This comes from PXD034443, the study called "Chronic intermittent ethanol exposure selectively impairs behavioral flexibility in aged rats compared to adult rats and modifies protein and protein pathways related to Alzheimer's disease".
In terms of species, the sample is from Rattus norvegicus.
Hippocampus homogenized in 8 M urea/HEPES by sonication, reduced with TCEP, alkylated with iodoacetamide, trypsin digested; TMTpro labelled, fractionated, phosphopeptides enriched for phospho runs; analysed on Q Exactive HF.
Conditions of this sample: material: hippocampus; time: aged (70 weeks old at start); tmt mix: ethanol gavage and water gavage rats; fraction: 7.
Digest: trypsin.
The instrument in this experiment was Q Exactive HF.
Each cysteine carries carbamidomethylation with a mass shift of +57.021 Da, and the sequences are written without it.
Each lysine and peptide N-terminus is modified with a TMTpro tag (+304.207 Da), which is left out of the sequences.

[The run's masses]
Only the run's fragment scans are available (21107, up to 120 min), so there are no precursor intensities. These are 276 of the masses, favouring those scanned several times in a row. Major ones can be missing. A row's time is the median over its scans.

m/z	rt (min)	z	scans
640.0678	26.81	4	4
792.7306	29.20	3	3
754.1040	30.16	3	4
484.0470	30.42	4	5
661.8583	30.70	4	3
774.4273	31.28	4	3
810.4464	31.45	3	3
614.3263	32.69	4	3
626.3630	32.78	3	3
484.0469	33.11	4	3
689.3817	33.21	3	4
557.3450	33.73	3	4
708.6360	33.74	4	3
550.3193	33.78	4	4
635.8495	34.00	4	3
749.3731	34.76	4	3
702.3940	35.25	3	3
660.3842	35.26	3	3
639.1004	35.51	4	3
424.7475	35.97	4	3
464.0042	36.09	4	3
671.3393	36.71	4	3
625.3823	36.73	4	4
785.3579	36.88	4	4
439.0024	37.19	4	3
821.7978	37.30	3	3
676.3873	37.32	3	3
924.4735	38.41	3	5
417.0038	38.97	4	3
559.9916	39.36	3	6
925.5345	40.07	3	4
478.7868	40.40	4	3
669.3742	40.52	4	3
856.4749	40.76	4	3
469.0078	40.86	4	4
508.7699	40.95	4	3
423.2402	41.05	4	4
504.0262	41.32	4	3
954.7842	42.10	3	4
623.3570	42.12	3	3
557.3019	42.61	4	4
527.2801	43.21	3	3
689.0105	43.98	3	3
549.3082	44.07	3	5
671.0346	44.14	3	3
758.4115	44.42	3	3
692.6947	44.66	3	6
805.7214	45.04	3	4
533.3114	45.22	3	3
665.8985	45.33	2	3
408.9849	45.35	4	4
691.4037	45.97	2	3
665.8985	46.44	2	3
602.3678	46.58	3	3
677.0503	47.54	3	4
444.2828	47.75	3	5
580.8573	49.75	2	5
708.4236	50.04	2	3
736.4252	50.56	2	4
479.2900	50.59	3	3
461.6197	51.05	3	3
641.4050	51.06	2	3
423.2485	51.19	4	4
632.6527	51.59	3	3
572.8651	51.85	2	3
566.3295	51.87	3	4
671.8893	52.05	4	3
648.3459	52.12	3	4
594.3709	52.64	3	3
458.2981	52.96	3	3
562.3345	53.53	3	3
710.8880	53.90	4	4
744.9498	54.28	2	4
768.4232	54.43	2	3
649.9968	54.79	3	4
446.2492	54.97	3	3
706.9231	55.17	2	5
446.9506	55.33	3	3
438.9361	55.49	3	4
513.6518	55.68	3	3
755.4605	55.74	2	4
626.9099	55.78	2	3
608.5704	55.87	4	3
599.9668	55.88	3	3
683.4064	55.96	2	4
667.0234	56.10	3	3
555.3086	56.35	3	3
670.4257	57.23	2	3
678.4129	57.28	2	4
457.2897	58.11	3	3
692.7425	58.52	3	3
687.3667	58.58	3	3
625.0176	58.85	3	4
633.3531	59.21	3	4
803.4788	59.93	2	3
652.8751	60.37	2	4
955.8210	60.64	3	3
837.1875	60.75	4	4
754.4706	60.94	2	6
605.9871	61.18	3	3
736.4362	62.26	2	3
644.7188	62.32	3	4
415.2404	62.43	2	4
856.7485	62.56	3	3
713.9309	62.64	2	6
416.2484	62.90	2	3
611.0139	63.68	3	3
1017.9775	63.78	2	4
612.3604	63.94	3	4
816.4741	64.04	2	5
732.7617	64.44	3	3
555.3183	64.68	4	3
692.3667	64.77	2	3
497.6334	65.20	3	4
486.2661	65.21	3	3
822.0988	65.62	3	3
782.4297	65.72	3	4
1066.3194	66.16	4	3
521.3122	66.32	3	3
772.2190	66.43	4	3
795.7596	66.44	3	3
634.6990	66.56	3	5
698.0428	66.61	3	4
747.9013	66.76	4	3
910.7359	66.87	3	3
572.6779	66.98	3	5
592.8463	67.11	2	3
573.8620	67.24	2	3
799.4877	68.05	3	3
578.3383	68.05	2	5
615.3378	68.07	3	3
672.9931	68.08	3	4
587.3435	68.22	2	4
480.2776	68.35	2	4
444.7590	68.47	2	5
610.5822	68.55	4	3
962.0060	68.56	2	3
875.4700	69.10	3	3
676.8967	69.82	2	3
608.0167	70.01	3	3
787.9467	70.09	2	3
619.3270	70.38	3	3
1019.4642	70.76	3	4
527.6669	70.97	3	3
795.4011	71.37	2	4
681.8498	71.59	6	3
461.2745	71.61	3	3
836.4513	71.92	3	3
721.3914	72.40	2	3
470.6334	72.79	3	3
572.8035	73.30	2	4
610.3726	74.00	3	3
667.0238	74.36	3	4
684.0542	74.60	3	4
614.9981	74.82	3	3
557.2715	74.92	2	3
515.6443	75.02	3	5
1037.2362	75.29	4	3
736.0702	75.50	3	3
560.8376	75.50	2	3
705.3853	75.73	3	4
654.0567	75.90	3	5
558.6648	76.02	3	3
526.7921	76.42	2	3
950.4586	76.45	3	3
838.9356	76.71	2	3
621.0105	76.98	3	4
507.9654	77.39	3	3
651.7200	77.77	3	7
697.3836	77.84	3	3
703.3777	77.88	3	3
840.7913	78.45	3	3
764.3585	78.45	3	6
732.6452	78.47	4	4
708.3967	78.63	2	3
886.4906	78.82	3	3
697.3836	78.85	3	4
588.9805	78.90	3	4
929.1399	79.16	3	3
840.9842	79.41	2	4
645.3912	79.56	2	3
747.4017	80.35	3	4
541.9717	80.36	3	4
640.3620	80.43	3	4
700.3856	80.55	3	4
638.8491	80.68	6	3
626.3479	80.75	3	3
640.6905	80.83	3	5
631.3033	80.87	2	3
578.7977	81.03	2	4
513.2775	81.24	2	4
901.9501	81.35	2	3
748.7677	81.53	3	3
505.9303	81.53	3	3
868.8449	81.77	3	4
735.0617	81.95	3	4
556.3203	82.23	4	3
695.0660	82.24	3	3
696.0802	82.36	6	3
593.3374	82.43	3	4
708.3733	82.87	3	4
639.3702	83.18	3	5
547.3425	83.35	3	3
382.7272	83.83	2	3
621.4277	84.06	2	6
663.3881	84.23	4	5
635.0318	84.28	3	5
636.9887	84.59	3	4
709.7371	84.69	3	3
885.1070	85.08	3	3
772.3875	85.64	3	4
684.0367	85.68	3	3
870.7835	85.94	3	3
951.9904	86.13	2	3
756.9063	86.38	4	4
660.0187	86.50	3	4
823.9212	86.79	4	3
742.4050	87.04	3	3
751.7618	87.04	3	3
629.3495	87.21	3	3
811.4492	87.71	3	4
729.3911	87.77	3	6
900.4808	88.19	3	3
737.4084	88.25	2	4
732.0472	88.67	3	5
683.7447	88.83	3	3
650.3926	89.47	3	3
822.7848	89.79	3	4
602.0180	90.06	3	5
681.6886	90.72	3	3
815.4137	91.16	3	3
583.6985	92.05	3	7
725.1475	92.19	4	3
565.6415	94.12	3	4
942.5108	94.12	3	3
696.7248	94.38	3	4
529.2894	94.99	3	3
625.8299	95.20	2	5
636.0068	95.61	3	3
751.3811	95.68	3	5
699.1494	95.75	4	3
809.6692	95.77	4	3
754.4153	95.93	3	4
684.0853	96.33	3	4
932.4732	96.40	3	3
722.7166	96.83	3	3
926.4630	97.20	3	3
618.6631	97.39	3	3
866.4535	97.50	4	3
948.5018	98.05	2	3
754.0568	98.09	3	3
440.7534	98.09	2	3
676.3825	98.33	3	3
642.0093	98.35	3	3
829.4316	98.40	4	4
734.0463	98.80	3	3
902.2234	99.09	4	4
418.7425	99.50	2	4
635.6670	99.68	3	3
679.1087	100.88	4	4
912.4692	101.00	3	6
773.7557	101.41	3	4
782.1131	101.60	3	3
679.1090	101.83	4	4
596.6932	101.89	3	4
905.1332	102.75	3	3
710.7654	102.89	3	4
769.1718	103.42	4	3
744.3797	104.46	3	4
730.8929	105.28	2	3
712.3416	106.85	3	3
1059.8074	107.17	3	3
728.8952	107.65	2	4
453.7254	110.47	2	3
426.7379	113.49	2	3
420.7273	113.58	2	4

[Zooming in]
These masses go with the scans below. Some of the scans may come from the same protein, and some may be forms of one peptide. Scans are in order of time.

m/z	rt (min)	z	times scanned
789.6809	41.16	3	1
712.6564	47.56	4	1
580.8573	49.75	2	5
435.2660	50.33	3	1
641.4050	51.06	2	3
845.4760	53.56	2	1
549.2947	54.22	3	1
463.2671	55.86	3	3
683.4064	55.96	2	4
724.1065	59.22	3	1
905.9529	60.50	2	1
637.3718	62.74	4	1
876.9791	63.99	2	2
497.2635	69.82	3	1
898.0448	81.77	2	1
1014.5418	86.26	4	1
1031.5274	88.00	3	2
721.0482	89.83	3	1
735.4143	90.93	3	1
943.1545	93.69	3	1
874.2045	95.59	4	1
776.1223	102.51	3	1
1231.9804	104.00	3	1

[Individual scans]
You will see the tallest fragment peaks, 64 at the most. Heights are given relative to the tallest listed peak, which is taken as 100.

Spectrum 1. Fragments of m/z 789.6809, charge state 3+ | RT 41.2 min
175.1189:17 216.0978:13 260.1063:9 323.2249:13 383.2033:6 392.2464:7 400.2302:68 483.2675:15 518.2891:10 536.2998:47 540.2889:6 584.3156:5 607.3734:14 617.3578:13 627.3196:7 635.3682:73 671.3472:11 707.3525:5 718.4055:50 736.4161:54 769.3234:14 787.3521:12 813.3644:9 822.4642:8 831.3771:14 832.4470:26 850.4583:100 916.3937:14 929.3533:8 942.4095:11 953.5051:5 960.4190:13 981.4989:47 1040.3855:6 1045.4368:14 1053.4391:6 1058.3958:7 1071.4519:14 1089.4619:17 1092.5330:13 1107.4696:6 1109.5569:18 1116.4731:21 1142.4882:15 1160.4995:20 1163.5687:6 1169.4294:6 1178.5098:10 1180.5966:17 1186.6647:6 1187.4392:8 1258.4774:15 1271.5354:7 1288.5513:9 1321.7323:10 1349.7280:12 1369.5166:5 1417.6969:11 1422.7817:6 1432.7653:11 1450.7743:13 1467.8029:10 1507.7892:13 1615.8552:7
Sequences that fit:
1. SGSVTNMQAEECSTT[+79.9663]PQR (98%)
Source protein: Serine/arginine repetitive matrix 2 (Srrm2, A0A8I6A2Y2)
Annotated peaks: 175.12 [y1], 216.10 [int TN], 260.11 [int MQ], 383.20 [y3-NH3], 392.25 [b1], 400.23 [y3], 483.27 [y4-H3PO4], 518.29 [b3-H2O], 536.30 [b3], 584.32 [y5-H3PO4], 607.37 [a4], 617.36 [b4-H2O], 635.37 [b4], 671.35 [y6-H3PO4], 718.41 [b5-H2O], 736.42 [b5], 769.32 [y6], 822.46 [a6], 831.38 [y7-H3PO4], 832.45 [b6-H2O], 850.46 [b6], 929.35 [y7], 953.51 [a7], 960.42 [y8-H3PO4], 981.50 [b7], 1040.39 [y8-H2O], 1058.40 [y8], 1089.46 [y9-H3PO4], 1092.53 [b8-NH3], 1109.56 [b8], 1160.50 [y10-H3PO4], 1163.57 [b9-NH3], 1169.43 [y9-H2O], 1180.60 [b9], 1187.44 [y9], 1258.48 [y10], 1288.55 [y11-H3PO4], 1369.52 [y11-NH3]

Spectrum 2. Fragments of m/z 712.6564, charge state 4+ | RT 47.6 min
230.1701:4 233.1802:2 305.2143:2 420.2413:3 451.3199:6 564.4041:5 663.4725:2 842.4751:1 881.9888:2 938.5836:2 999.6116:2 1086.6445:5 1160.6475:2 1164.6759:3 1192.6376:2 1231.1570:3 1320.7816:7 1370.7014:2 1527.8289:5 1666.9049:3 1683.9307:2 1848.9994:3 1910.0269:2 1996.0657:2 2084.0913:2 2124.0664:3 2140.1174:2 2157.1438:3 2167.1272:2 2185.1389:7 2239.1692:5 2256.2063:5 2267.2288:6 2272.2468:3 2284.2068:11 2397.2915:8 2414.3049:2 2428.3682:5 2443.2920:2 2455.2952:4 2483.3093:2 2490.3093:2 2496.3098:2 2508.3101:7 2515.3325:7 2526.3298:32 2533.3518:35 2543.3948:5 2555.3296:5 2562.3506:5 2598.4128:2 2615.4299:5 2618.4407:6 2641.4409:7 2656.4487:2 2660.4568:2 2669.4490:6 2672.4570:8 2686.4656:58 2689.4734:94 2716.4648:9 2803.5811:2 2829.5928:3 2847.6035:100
Sequences that fit:
1. DKFSPTQDRPESSTVLK (99%)
Source protein: Serine/arginine repetitive matrix 2 (Srrm2, A0A8I6A2Y2)
Annotated peaks: 305.21 [cleaved tag], 420.24 [b1], 451.32 [y1], 564.40 [y2], 663.47 [y3], 842.48 [b9++], 881.99 [b10-H2O++], 938.58 [y6], 999.61 [b3], 1086.64 [b4], 1164.68 [y8], 1320.78 [y9], 1527.83 [b8], 1666.90 [b9-NH3], 1683.93 [b9], 1849.00 [y14], 1910.03 [b11], 1996.07 [y15], 2084.09 [b13], 2157.14 [a14], 2167.13 [b14-H2O], 2185.14 [b14], 2256.21 [a15], 2284.21 [b15], 2397.29 [b16], 2428.37 [y16], 2847.60 [precursor]

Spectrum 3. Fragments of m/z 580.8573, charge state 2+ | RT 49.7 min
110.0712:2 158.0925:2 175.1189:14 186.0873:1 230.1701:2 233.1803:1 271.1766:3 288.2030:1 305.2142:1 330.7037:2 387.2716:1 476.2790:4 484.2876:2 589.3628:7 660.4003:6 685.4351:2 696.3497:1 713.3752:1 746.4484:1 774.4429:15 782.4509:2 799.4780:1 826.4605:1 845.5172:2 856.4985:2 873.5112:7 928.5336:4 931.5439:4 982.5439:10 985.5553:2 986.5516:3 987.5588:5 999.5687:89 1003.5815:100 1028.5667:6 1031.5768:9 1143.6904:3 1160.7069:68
Sequences that fit:
1. GNLANVIR (99%)
Source protein: ADP/ATP translocase 1 (Slc25a4, Q05962) (or a close relative)
Annotated peaks: 158.09 [y1-NH3], 175.12 [y1], 271.18 [y2-NH3], 288.20 [y2], 305.21 [cleaved tag], 387.27 [y3], 476.28 [b2], 484.29 [y4-NH3], 589.36 [b3], 660.40 [b4], 685.44 [y6], 746.45 [a5], 774.44 [b5], 782.45 [y7-NH3], 799.48 [y7], 845.52 [a6], 873.51 [b6], 1160.71 [precursor]

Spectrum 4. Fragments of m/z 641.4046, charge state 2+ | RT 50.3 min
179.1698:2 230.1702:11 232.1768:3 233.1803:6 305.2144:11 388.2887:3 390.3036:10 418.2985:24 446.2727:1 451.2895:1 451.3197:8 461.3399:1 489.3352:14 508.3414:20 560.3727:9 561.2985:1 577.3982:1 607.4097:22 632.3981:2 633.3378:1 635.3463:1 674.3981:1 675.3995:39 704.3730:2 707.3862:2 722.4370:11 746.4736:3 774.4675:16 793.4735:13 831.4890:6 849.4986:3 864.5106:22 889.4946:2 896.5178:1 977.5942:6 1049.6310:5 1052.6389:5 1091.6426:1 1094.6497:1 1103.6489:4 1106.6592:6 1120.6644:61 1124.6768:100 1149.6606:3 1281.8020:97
Sequences that fit:
1. LAADVGK (99%)
Source protein: ADP/ATP translocase 1 (Slc25a4, Q05962) (or a close relative)
Annotated peaks: 305.21 [cleaved tag], 390.30 [a1], 418.30 [b1], 451.32 [y1], 461.34 [a2], 489.34 [b2], 508.34 [y2], 560.37 [b3], 607.41 [y3], 632.40 [precursor-H2O++], 675.40 [b4], 722.44 [y4], 746.47 [a5], 774.47 [b5], 793.47 [y5], 831.49 [b6], 864.51 [y6], 1281.80 [precursor]

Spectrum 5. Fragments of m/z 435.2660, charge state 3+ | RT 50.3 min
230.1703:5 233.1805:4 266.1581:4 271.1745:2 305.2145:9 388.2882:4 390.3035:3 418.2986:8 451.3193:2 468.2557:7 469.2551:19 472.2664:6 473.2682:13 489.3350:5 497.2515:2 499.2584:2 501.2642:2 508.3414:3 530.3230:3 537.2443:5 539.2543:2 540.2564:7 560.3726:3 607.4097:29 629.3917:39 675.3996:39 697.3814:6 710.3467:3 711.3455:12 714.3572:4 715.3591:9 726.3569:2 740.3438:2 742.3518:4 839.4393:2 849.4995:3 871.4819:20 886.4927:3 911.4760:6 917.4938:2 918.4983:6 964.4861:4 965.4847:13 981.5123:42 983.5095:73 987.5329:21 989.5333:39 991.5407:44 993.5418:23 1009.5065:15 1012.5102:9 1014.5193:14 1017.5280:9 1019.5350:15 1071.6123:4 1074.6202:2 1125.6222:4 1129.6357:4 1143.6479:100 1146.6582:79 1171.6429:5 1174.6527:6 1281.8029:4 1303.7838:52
Sequences that fit:
1. LAADVGK and a sodium ion in place of a proton (+21.982 Da), position not fixed by the fragments (40%)
Source protein: ADP/ATP translocase 1 (Slc25a4, Q05962) (or a close relative), if the peptide is right
Annotated peaks: 305.21 [cleaved tag], 390.30 [a1], 418.30 [b1], 451.32 [y1], 489.34 [b2], 508.34 [y2], 560.37 [b3], 607.41 [y3], 697.38 [b4], 886.49 [y6], 1303.78 [precursor]

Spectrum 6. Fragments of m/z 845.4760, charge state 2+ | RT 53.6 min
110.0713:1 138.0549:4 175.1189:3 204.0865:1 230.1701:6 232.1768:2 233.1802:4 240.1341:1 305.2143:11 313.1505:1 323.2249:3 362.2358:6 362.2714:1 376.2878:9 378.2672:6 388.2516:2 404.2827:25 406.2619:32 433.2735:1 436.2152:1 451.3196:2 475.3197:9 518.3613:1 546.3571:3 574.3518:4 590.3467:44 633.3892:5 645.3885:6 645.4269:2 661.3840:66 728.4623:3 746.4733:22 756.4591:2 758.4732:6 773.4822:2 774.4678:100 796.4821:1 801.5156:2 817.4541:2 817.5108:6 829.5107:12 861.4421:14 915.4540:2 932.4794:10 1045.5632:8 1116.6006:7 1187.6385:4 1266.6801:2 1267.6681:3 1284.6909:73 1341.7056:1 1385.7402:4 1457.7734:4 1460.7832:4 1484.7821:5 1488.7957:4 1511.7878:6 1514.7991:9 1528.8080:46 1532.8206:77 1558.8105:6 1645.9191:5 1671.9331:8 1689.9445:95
Sequences that fit:
1. TPAALAPTNLSSSR (99%)
Source protein: Serine/arginine repetitive matrix 2 (Srrm2, A0A8I6A2Y2)
Annotated peaks: 175.12 [y1], 240.13 [int PAA], 305.21 [cleaved tag], 313.15 [int PTN], 378.27 [a1], 406.26 [b1], 436.22 [y4], 475.32 [a2], 546.36 [a3], 574.35 [b3], 645.39 [b4], 758.47 [b5], 801.52 [a6], 829.51 [b6], 861.44 [y8], 915.45 [y9-NH3], 932.48 [y9], 1045.56 [y10], 1116.60 [y11], 1187.64 [y12], 1266.68 [y13-H2O], 1267.67 [y13-NH3], 1284.69 [y13], 1689.94 [precursor]

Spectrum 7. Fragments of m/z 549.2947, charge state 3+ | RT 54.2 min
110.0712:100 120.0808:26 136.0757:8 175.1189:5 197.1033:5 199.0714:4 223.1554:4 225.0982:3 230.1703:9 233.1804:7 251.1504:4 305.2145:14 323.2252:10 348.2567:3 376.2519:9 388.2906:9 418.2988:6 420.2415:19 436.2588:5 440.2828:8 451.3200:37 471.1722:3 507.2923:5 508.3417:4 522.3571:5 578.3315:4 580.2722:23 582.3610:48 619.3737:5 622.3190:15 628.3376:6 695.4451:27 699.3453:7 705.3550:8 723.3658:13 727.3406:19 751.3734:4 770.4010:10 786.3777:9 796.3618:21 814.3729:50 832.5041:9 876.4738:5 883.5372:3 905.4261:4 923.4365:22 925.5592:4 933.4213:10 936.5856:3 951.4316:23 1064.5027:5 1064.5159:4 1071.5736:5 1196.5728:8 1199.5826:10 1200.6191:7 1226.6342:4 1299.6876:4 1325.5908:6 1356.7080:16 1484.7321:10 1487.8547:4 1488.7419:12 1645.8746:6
Sequences that fit:
1. N[+0.9840]CFSHLMK (99%)
Source protein: Mannose-6-phosphate isomerase (Mpi, Q68FX1)
Annotated peaks: 110.07 [imm H], 120.08 [imm F], 197.10 [int SH-CO], 223.16 [int HL-CO], 225.10 [int SH], 251.15 [int HL], 305.21 [cleaved tag], 420.24 [b1], 451.32 [y1], 580.27 [b2], 582.36 [y2], 695.45 [y3], 699.35 [a3], 727.34 [b3], 786.38 [a4], 796.36 [b4-H2O], 814.37 [b4], 832.50 [y4], 923.44 [a5], 933.42 [b5-H2O], 951.43 [b5], 1064.52 [b6], 1226.63 [y7], 1645.87 [precursor]

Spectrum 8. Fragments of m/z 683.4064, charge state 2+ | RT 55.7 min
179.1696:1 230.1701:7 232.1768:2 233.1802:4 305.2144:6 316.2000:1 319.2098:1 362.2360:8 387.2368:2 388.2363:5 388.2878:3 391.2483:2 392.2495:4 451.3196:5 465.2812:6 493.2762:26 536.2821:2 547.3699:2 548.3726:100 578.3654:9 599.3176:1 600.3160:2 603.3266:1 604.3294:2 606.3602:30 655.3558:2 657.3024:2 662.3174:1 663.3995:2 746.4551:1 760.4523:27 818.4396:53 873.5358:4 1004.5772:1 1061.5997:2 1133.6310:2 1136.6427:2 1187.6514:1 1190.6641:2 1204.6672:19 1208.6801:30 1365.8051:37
Sequences that fit:
1. GMLPDPK (99%)
Source protein: ADP/ATP translocase 1 (Slc25a4, Q05962) (or a close relative)
Annotated peaks: 305.21 [cleaved tag], 362.24 [b1], 451.32 [y1], 465.28 [a2], 493.28 [b2], 548.37 [y2], 578.37 [a3], 606.36 [b3], 663.40 [y3], 760.45 [y4], 818.44 [b5], 873.54 [y5], 1004.58 [y6], 1365.81 [precursor]

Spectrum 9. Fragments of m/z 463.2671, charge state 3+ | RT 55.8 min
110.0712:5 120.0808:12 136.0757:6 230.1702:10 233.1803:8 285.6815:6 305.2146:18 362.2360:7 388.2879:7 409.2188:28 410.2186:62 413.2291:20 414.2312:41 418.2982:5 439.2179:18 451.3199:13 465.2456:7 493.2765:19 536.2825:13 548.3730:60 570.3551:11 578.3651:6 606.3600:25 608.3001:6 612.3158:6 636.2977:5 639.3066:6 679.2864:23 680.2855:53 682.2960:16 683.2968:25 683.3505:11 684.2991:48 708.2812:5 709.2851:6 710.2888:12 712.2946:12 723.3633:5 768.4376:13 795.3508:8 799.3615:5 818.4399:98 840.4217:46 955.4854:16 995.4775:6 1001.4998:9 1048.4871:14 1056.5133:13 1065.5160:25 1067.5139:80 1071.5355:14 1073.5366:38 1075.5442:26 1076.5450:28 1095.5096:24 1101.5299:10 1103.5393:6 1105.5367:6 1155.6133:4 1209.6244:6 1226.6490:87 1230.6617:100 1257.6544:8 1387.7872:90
Sequences that fit:
1. GMLPDPK and a sodium ion in place of a proton (+21.982 Da), position not fixed by the fragments (40%)
Source protein: ADP/ATP translocase 1 (Slc25a4, Q05962) (or a close relative), if the peptide is right
Annotated peaks: 305.21 [cleaved tag], 362.24 [b1], 451.32 [y1], 493.28 [b2], 548.37 [y2], 578.37 [a3], 606.36 [b3], 840.42 [b5], 1387.79 [precursor]

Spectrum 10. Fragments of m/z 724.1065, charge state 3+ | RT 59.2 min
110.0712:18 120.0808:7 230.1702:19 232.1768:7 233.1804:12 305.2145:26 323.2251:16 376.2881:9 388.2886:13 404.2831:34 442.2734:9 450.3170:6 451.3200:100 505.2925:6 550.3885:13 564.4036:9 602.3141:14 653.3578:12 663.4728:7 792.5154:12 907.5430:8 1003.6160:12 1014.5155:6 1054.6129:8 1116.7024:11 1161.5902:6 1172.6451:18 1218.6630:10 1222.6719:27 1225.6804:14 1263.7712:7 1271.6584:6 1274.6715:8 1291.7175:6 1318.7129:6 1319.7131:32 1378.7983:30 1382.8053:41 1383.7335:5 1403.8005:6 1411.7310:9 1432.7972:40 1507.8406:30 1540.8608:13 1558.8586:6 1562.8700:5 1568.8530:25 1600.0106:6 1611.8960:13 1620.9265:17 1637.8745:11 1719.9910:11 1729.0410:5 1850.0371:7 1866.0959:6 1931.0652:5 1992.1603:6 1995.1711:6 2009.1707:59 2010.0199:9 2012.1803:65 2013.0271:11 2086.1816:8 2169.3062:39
Sequences that fit:
1. HKELFDELVK (99%)
Source protein: Adenosine kinase (Adk, A0A0G2K6X9)
Annotated peaks: 110.07 [imm H], 120.08 [imm F], 305.21 [cleaved tag], 442.27 [b1], 451.32 [y1], 550.39 [y2], 663.47 [y3], 792.52 [y4], 907.54 [y5], 1003.62 [b3], 1054.61 [y6], 1116.70 [b4], 1263.77 [b5], 1378.80 [b6], 1507.84 [b7], 1620.93 [b8], 1719.99 [b9], 1729.04 [y9]

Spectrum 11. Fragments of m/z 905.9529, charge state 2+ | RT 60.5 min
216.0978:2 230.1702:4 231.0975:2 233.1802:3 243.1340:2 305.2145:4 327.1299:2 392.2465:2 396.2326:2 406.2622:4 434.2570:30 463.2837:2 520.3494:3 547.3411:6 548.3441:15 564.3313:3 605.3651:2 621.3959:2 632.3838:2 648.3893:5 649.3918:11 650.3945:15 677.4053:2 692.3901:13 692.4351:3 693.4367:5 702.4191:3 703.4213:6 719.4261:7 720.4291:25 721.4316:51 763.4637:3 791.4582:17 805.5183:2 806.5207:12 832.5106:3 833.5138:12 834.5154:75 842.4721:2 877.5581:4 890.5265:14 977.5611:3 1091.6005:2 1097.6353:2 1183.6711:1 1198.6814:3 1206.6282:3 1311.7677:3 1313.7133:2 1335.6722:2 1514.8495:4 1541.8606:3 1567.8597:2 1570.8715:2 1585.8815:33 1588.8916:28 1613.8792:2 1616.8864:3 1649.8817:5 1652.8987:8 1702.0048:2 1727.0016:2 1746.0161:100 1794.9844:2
Sequences that fit:
1. SATQVVSNDENTEL (90%)
Source protein: Bridging integrator 2 (Bin2, Q68FR2)
Annotated peaks: 243.13 [y2-H2O], 305.21 [cleaved tag], 392.25 [b1], 463.28 [b2], 564.33 [b3], 692.39 [b4], 763.46 [a5], 791.46 [b5], 890.53 [b6], 977.56 [b7], 1091.60 [b8], 1206.63 [b9], 1335.67 [b10]

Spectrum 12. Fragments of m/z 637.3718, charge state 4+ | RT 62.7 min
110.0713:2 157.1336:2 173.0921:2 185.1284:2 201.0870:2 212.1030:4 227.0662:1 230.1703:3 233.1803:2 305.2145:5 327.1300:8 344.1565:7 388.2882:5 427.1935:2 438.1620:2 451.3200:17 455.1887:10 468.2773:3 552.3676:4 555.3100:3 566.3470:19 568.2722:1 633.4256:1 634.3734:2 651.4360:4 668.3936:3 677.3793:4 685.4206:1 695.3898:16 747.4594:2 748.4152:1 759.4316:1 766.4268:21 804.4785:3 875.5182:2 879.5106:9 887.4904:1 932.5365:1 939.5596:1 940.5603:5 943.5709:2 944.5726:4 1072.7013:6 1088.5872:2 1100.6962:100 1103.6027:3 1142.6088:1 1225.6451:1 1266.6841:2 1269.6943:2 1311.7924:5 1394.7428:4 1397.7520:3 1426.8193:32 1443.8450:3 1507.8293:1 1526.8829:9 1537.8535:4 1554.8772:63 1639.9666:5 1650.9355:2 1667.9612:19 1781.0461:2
Sequences that fit:
1. YSLKPNDQILAEDK (99%)
Source protein: Adenosine kinase (Adk, A0A0G2K6X9)
Annotated peaks: 157.13 [int LA-CO], 173.09 [int AE-CO], 185.13 [int LA], 201.09 [int AE], 212.10 [int PN], 305.21 [cleaved tag], 327.13 [int PND], 451.32 [y1], 455.19 [int PNDQ], 468.28 [b1], 555.31 [b2], 566.35 [y2], 568.27 [int PNDQI], 633.43 [int SLK], 668.39 [b3], 677.38 [y3-H2O], 695.39 [y3], 748.42 [y4-H2O], 759.43 [int KPND], 766.43 [y4], 879.51 [y5], 1072.70 [a4], 1100.70 [b4], 1311.79 [b6], 1426.82 [b7], 1526.88 [a8], 1537.85 [b8-NH3], 1554.88 [b8], 1639.97 [a9], 1650.94 [b9-NH3], 1667.96 [b9], 1781.05 [b10]

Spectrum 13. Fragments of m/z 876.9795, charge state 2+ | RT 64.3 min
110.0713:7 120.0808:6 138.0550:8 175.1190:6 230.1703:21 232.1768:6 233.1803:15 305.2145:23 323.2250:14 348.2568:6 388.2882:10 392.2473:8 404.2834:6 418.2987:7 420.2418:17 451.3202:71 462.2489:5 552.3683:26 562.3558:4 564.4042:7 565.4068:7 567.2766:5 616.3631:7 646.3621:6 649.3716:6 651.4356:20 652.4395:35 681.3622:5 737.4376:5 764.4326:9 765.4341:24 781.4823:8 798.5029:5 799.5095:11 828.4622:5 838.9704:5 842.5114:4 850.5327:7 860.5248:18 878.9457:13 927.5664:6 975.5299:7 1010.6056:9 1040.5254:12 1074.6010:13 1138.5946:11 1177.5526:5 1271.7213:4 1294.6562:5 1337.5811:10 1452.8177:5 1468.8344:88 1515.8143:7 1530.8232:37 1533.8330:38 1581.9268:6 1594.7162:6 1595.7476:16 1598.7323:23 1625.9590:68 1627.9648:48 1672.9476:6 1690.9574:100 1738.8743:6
Sequences that fit:
1. DM[+15.9949]LM[+15.9949]QFVTK (99%)
Source protein: Dynamin-1 (Dnm1, P21575)
Annotated peaks: 120.08 [imm F], 305.21 [cleaved tag], 392.25 [a1], 420.24 [b1], 451.32 [y1], 552.37 [y2], 567.28 [b2], 616.36 [b3-CH4SO], 651.44 [y3], 781.48 [y4-NH3], 798.50 [y4]

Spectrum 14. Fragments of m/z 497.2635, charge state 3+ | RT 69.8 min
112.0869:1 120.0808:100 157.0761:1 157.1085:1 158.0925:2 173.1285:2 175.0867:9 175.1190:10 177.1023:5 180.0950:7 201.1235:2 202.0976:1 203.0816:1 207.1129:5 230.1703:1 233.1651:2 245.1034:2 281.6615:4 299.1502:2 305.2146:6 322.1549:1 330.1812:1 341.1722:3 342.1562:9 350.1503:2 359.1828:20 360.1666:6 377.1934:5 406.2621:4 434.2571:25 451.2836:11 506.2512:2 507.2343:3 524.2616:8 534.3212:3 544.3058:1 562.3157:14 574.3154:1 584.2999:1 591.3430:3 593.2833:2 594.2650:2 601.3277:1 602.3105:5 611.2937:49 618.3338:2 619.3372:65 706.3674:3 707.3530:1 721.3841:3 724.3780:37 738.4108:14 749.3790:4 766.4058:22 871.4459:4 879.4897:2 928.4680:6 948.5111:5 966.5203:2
Sequences that fit:
1. EQGFLSYWR (99%)
Source protein: a variant or close relative of ADP/ATP translocase 1 (Slc25a4, Q05962)
Annotated peaks: 112.09 [imm R-NH3], 120.08 [imm F], 157.11 [y1-H2O], 158.09 [y1-NH3], 173.13 [int LS-CO], 175.12 [y1], 201.12 [int LS], 305.21 [cleaved tag], 322.15 [int YW-CO], 350.15 [int YW], 406.26 [a1], 434.26 [b1], 506.25 [y3-H2O], 507.23 [y3-NH3], 524.26 [y3], 534.32 [a2], 544.31 [b2-H2O], 562.32 [b2], 591.34 [a3], 593.28 [y4-H2O], 594.27 [y4-NH3], 601.33 [b3-H2O], 602.31 [b3-NH3], 611.29 [y4], 619.34 [b3], 706.37 [y5-H2O], 707.35 [y5-NH3], 724.38 [y5], 738.41 [a4], 749.38 [b4-NH3], 766.41 [b4], 871.45 [y6], 879.49 [b5], 928.47 [y7], 948.51 [b6-H2O], 966.52 [b6]

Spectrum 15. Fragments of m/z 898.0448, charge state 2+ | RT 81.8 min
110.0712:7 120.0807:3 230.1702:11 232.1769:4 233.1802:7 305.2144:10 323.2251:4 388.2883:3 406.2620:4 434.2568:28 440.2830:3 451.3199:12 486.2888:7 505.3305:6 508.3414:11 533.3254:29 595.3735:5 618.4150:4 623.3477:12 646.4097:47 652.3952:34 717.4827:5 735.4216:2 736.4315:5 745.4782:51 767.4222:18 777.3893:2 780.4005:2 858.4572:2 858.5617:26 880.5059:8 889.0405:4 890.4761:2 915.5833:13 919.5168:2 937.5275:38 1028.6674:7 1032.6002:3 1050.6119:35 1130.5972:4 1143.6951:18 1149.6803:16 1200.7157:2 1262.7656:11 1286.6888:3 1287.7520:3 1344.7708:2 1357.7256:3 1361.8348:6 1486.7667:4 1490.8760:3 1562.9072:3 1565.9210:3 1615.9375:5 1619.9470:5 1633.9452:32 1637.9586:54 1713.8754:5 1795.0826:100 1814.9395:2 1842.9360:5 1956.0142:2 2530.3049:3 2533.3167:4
Sequences that fit:
1. EVLVLGLDGSGK (99%)
Source protein: ADP-ribosylation factor like GTPase 10 (Arl10, A0A8I6AS90)
Annotated peaks: 305.21 [cleaved tag], 406.26 [a1], 434.26 [b1], 451.32 [y1], 505.33 [a2], 508.34 [y2], 533.33 [b2], 595.37 [y3], 618.42 [a3], 646.41 [b3], 652.40 [y4], 717.48 [a4], 745.48 [b4], 767.42 [y5], 858.56 [b5], 880.51 [y6], 889.04 [precursor-H2O++], 915.58 [b6], 919.52 [y7-H2O], 937.53 [y7], 1028.67 [b7], 1032.60 [y8-H2O], 1050.61 [y8], 1143.70 [b8], 1149.68 [y9], 1200.72 [b9], 1262.77 [y10], 1287.75 [b10], 1344.77 [b11], 1361.83 [y11], 1795.08 [precursor]

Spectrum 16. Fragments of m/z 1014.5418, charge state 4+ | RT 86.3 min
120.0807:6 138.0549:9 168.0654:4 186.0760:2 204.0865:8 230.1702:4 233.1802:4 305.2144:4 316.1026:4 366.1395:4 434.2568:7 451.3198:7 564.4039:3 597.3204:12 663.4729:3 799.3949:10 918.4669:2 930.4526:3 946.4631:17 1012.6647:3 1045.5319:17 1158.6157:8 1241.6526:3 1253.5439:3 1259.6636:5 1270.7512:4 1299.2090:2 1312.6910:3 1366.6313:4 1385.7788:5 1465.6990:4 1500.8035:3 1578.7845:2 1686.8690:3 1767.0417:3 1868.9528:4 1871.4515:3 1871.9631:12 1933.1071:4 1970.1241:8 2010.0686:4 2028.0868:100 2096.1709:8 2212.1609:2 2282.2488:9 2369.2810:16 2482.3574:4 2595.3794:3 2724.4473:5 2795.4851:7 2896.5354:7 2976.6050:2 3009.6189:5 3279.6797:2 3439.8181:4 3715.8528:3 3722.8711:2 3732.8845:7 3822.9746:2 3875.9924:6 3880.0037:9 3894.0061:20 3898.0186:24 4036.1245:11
Sequences that fit:
1. EYW[+15.9949]FVLTAENLSWYKDDEEKEK (90%)
Source protein: Dynamin-1 (Dnm1, P21575)
Annotated peaks: 120.08 [imm F], 305.21 [cleaved tag], 434.26 [b1], 451.32 [y1], 597.32 [b2], 799.39 [b3], 918.47 [a4], 946.46 [b4], 1012.66 [y3], 1045.53 [b5], 1158.62 [b6], 1241.65 [b7-H2O], 1259.66 [b7], 1270.75 [y5], 1312.69 [b8-H2O], 1385.78 [y6], 1500.80 [y7], 1686.87 [b11], 1933.11 [y8], 2028.09 [precursor++], 2096.17 [y9], 2282.25 [y10], 2369.28 [y11], 2482.36 [y12]

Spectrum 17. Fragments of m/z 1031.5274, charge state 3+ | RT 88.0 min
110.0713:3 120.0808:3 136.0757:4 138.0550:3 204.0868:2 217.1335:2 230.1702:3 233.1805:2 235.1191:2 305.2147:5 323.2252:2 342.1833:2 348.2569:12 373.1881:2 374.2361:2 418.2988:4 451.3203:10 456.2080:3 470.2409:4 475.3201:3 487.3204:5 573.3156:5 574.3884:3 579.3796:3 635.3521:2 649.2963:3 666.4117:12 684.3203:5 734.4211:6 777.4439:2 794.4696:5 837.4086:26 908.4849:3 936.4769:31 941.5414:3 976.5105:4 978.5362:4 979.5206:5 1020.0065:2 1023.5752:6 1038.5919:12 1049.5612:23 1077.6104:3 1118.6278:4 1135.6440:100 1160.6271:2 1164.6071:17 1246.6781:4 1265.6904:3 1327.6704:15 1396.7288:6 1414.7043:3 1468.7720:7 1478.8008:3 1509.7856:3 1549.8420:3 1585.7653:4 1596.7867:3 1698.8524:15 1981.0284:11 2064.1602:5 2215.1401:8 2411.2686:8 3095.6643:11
Sequences that fit:
1. LGCSDVINYSGNLMEPPFQSQK (99%)
Source protein: Thioredoxin domain-containing protein 9 (Txndc9, Q8K581)
Annotated peaks: 120.08 [imm F], 136.08 [imm Y], 305.21 [cleaved tag], 342.18 [int PPF], 373.19 [int PFQ], 418.30 [b1], 451.32 [y1], 470.24 [int PPFQ], 475.32 [b2], 579.38 [y2], 635.35 [b3], 666.41 [y3], 777.44 [y4-NH3], 794.47 [y4], 837.41 [b5], 908.48 [a6], 936.48 [b6], 941.54 [y5], 1038.59 [y6], 1049.56 [b7], 1135.64 [y7], 1246.68 [y8-H2O]

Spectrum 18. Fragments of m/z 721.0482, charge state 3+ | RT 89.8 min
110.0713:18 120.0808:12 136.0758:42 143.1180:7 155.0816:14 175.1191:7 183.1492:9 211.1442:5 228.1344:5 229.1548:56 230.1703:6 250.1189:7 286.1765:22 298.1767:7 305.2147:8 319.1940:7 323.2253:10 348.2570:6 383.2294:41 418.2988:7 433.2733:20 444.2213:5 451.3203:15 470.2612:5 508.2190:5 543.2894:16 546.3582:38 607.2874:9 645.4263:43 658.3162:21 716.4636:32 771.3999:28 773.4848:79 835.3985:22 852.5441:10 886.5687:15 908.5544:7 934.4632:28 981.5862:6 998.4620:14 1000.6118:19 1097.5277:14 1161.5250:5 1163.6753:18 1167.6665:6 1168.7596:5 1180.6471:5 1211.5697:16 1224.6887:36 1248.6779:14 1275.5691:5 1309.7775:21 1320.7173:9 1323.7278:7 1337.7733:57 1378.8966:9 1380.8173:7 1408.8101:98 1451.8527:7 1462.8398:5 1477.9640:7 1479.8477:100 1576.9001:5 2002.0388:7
Sequences that fit:
1. QLVAGINYYLDVEM[+15.9949]GR (99%)
Source protein: Cystatin-C (Cst3, P14841)
Annotated peaks: 136.08 [imm Y], 175.12 [y1], 228.13 [int VAG], 305.21 [cleaved tag], 433.27 [b1], 444.22 [y4-CH4SO], 508.22 [y4], 543.29 [y5-CH4SO], 546.36 [b2], 607.29 [y5], 645.43 [b3], 658.32 [y6-CH4SO], 716.46 [b4], 771.40 [y7-CH4SO], 773.48 [b5], 835.40 [y7], 886.57 [b6], 934.46 [y8-CH4SO], 998.46 [y8], 1000.61 [b7], 1097.53 [y9-CH4SO], 1161.53 [y9], 1163.68 [b8], 1211.57 [y10-CH4SO], 1275.57 [y10]

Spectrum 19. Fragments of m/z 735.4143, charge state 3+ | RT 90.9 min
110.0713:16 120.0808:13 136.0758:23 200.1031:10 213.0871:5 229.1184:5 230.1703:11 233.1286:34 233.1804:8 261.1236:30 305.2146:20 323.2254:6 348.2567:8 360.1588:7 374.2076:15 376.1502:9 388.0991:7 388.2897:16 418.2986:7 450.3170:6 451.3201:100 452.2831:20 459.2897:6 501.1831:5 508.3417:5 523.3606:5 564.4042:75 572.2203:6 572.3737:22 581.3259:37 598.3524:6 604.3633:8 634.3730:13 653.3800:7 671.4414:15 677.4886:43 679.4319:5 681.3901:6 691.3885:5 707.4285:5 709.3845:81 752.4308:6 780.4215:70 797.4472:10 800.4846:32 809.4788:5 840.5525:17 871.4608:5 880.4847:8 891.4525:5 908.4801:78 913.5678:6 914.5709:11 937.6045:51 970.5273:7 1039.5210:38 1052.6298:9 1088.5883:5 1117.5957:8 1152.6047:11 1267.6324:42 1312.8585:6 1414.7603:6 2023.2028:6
Sequences that fit:
1. FEQAQMLDPYLIK (99%)
Source protein: Anaphase promoting complex subunit 7 (Anapc7, D3ZIT4)
Annotated peaks: 120.08 [imm F], 136.08 [imm Y], 200.10 [int QA], 213.09 [int DP], 229.12 [int LD], 233.13 [int PY-CO], 261.12 [int PY], 305.21 [cleaved tag], 360.16 [int MLD], 374.21 [int PYL], 376.15 [int DPY], 451.32 [y1], 452.28 [b1], 564.40 [y2], 581.33 [b2], 677.49 [y3], 681.39 [a3], 709.38 [b3], 752.43 [a4], 780.42 [b4], 840.55 [y4], 880.48 [a5], 891.45 [b5-NH3], 908.48 [b5], 937.60 [y5], 1039.52 [b6], 1052.63 [y6], 1152.60 [b7], 1267.63 [b8]

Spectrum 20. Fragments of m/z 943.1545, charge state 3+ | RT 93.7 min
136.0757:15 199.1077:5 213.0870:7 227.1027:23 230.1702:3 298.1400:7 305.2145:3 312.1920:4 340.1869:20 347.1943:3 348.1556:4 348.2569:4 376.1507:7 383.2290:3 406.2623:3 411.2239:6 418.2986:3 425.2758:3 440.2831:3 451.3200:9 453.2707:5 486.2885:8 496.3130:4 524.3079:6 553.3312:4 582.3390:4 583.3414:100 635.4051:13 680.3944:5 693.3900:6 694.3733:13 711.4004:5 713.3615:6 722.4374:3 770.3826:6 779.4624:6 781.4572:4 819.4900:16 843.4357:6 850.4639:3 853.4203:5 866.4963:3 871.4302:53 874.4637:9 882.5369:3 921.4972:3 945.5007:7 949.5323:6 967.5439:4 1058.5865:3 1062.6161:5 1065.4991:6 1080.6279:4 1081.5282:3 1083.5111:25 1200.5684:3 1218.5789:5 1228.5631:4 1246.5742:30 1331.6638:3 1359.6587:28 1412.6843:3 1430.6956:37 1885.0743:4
Sequences that fit:
1. FIDVSTLCEM[+15.9949]LDYTPSPSK (90%)
Source protein: Mannose-6-phosphate isomerase (Mpi, Q68FX1)
Annotated peaks: 136.08 [imm Y], 305.21 [cleaved tag], 451.32 [y1], 635.41 [y3], 680.39 [b3], 722.44 [y4], 779.46 [b4], 819.49 [y5], 866.50 [b5], 949.53 [b6-H2O], 967.54 [b6], 1062.62 [b7-H2O], 1080.63 [b7]

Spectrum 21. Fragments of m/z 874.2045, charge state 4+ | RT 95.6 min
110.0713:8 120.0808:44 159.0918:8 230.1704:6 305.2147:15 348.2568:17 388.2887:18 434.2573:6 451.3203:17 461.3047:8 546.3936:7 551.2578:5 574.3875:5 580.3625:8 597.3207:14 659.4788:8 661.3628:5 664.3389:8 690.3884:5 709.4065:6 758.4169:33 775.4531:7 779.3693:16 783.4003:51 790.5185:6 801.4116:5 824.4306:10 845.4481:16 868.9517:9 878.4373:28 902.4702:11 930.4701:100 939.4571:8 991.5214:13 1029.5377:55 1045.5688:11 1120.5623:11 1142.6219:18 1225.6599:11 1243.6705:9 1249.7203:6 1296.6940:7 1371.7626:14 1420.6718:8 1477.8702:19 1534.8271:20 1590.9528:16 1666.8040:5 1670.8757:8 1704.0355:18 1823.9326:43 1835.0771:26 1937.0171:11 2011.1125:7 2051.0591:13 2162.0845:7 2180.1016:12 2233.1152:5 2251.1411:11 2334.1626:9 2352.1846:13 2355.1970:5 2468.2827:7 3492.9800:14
Compared with scan 16, the neutral mass is about 561.35 Da lighter. The peaks in common include that scan's b1, b2 and y1. Shifted by that mass: scan 16's y5 to 709.41 (y3 here), y6 to 824.43 (y4 here), y7 to 939.46 (y5 here), y8 to 1371.76 (y6 here), y9 to 1534.83 (y7 here).
Sequences that fit:
1. EYWFVLTAENLSW[+15.9949]YKDDEEK (90%)
Source protein: Dynamin-1 (Dnm1, P21575)
Annotated peaks: 120.08 [imm F], 159.09 [imm W], 305.21 [cleaved tag], 434.26 [b1], 451.32 [y1], 580.36 [y2], 597.32 [b2], 709.41 [y3], 783.40 [b3], 824.43 [y4], 868.95 [y8++], 902.47 [a4], 930.47 [b4], 939.46 [y5], 1029.54 [b5], 1142.62 [b6], 1225.66 [b7-H2O], 1243.67 [b7], 1296.69 [b8-H2O], 1371.76 [y6], 1534.83 [y7], 1670.88 [b11], 1823.93 [y9], 1937.02 [y10], 2051.06 [y11], 2162.08 [y12-H2O], 2180.10 [y12], 2233.12 [y13-H2O], 2251.14 [y13], 2334.16 [y14-H2O], 2352.18 [y14]

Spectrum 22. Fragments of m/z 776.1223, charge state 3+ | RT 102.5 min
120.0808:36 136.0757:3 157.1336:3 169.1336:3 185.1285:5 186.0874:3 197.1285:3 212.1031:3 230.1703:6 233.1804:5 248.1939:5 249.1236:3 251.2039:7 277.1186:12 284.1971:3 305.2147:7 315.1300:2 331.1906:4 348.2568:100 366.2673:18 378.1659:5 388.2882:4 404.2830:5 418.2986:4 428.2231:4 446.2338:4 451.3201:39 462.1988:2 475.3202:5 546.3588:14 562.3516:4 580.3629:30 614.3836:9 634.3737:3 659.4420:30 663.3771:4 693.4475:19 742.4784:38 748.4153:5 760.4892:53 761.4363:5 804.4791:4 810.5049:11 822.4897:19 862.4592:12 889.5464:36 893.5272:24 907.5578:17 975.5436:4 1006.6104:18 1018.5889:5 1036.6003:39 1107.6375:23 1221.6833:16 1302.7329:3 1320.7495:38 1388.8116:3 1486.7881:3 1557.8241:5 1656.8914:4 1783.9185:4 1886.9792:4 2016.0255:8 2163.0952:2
Sequences that fit:
1. VAALTFEANVLAELEK (99%)
Source protein: Ras-related protein Rab-34 (Rab34, Q5U1Y1)
Annotated peaks: 120.08 [imm F], 157.13 [int AL-CO], 185.13 [int AL], 186.09 [int AN], 249.12 [int TF], 277.12 [int FE], 284.20 [int VLA], 305.21 [cleaved tag], 315.13 [int EAN], 378.17 [int TFE], 404.28 [b1], 451.32 [y1], 462.20 [int FEAN], 475.32 [b2], 546.36 [b3], 562.35 [y2-H2O], 580.36 [y2], 659.44 [b4], 693.45 [y3], 742.48 [b5-H2O], 760.49 [b5], 804.48 [y4-H2O], 822.49 [y4], 889.55 [b6-H2O], 893.53 [y5], 907.56 [b6], 1006.61 [y6], 1018.59 [b7-H2O], 1036.60 [b7], 1107.64 [b8], 1221.68 [b9], 1302.73 [b10-H2O], 1320.75 [b10]

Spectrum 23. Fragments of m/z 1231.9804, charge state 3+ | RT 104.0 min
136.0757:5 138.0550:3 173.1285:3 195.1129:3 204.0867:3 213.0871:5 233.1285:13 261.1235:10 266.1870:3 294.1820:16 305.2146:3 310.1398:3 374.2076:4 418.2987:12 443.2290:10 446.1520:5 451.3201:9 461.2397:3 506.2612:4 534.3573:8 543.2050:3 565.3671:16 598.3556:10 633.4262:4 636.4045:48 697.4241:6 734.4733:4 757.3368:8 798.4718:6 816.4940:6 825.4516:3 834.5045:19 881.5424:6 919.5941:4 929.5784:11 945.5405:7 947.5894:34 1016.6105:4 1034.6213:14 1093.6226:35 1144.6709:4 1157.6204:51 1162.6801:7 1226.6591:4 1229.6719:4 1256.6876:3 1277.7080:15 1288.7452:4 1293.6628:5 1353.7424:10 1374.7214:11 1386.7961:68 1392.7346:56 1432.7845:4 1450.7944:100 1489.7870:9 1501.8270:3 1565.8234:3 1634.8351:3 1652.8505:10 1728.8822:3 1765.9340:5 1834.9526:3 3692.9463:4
Sequences that fit:
1. LFAPTLSQDDPYLSIYDPPVPDFTVM[+15.9949]K (99%)
Source protein: Mannose-6-phosphate isomerase (Mpi, Q68FX1)
Annotated peaks: 136.08 [imm Y], 195.11 [int PP], 213.09 [int DP], 233.13 [int PY-CO], 261.12 [int PY], 294.18 [int PPV], 305.21 [cleaved tag], 310.14 [int DPP], 374.21 [int PYL], 418.30 [b1], 446.15 [int SQDD], 451.32 [y1], 461.24 [int PYLS], 506.26 [int PPVPD], 534.36 [y2-CH4SO], 565.37 [b2], 598.36 [y2], 633.43 [y3-CH4SO], 636.40 [b3], 697.42 [y3], 734.47 [y4-CH4SO], 798.47 [y4], 816.49 [b5-H2O], 834.50 [b5], 881.54 [y5-CH4SO], 919.59 [a6], 929.58 [b6-H2O], 945.54 [y5], 947.59 [b6], 1016.61 [b7-H2O], 1034.62 [b7], 1093.62 [y7-CH4SO], 1144.67 [b8-H2O], 1157.62 [y7], 1162.68 [b8], 1256.69 [y8], 1277.71 [b9], 1353.74 [y9], 1374.72 [b10-H2O], 1386.80 [y10-CH4SO], 1392.73 [b10], 1432.78 [y10-H2O], 1450.79 [y10], 1489.79 [b11], 1501.83 [y11-CH4SO], 1565.82 [y11], 1634.84 [b12-H2O], 1652.85 [b12], 1728.88 [y12], 1765.93 [b13], 1834.95 [b14-H2O]

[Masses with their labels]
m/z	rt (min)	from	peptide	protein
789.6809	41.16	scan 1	SGSVTNMQAEECSTT[+79.9663]PQR	Srrm2
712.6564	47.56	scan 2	DKFSPTQDRPESSTVLK	Srrm2
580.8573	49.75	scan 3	GNLANVIR	Slc25a4 (or a close relative)
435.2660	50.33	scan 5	LAADVGK plus a sodium ion in place of a proton (+21.982 Da), site not determined (only a guess)	Slc25a4 (or a close relative), if the peptide is right
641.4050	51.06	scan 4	LAADVGK	Slc25a4 (or a close relative)
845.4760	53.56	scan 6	TPAALAPTNLSSSR	Srrm2
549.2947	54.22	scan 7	N[+0.9840]CFSHLMK	Mpi
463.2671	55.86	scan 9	GMLPDPK with a sodium ion in place of a proton (+21.982 Da) (unlocalised) (only a guess)	Slc25a4 (or a close relative), if the peptide is right
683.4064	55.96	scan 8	GMLPDPK	Slc25a4 (or a close relative)
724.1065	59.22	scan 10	HKELFDELVK	Adk
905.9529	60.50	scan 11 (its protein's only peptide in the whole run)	SATQVVSNDENTEL	Bin2 (rests on one peptide)
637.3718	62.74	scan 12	YSLKPNDQILAEDK	Adk
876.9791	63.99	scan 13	DM[+15.9949]LM[+15.9949]QFVTK	Dnm1
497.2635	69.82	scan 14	EQGFLSYWR	a variant or close relative of Slc25a4
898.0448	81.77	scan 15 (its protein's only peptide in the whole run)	EVLVLGLDGSGK	Arl10 (rests on one peptide)
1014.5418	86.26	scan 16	EYW[+15.9949]FVLTAENLSWYKDDEEKEK	Dnm1
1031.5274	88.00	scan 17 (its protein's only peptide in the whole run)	LGCSDVINYSGNLMEPPFQSQK	Txndc9 (rests on one peptide)
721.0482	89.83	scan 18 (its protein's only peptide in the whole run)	QLVAGINYYLDVEM[+15.9949]GR	Cst3 (rests on one peptide)
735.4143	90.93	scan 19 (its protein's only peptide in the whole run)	FEQAQMLDPYLIK	Anapc7 (rests on one peptide)
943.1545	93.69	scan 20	FIDVSTLCEM[+15.9949]LDYTPSPSK	Mpi
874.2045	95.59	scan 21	EYWFVLTAENLSW[+15.9949]YKDDEEK	Dnm1
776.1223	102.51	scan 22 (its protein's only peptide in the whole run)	VAALTFEANVLAELEK	Rab34 (rests on one peptide)
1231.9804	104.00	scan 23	LFAPTLSQDDPYLSIYDPPVPDFTVM[+15.9949]K	Mpi

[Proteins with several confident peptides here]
- Scans 1, 2 and 6: 3 peptides of Serine/arginine repetitive matrix 2 (Srrm2, A0A8I6A2Y2). These scans cover residues 826-843, 1150-1166 and 2313-2326 of its 2707 residues.
- Scans 3, 4, 8 and 14: 4 peptides of ADP/ATP translocase 1 (Slc25a4, Q05962) or of its close relatives. Scans 5 and 9 may belong here too.
- Scans 7, 20 and 23: 3 peptides of Mannose-6-phosphate isomerase (Mpi, Q68FX1). These scans cover residues 196-203, 302-320 and 323-349 of its 423 residues.
- Scans 10 and 12: 2 peptides of Adenosine kinase (Adk, A0A0G2K6X9). These scans cover residues 89-112 of its 403 residues.
- Scans 13, 16 and 21: 3 peptides of Dynamin-1 (Dnm1, P21575). These scans cover residues 158-166 and 540-561 of its 864 residues.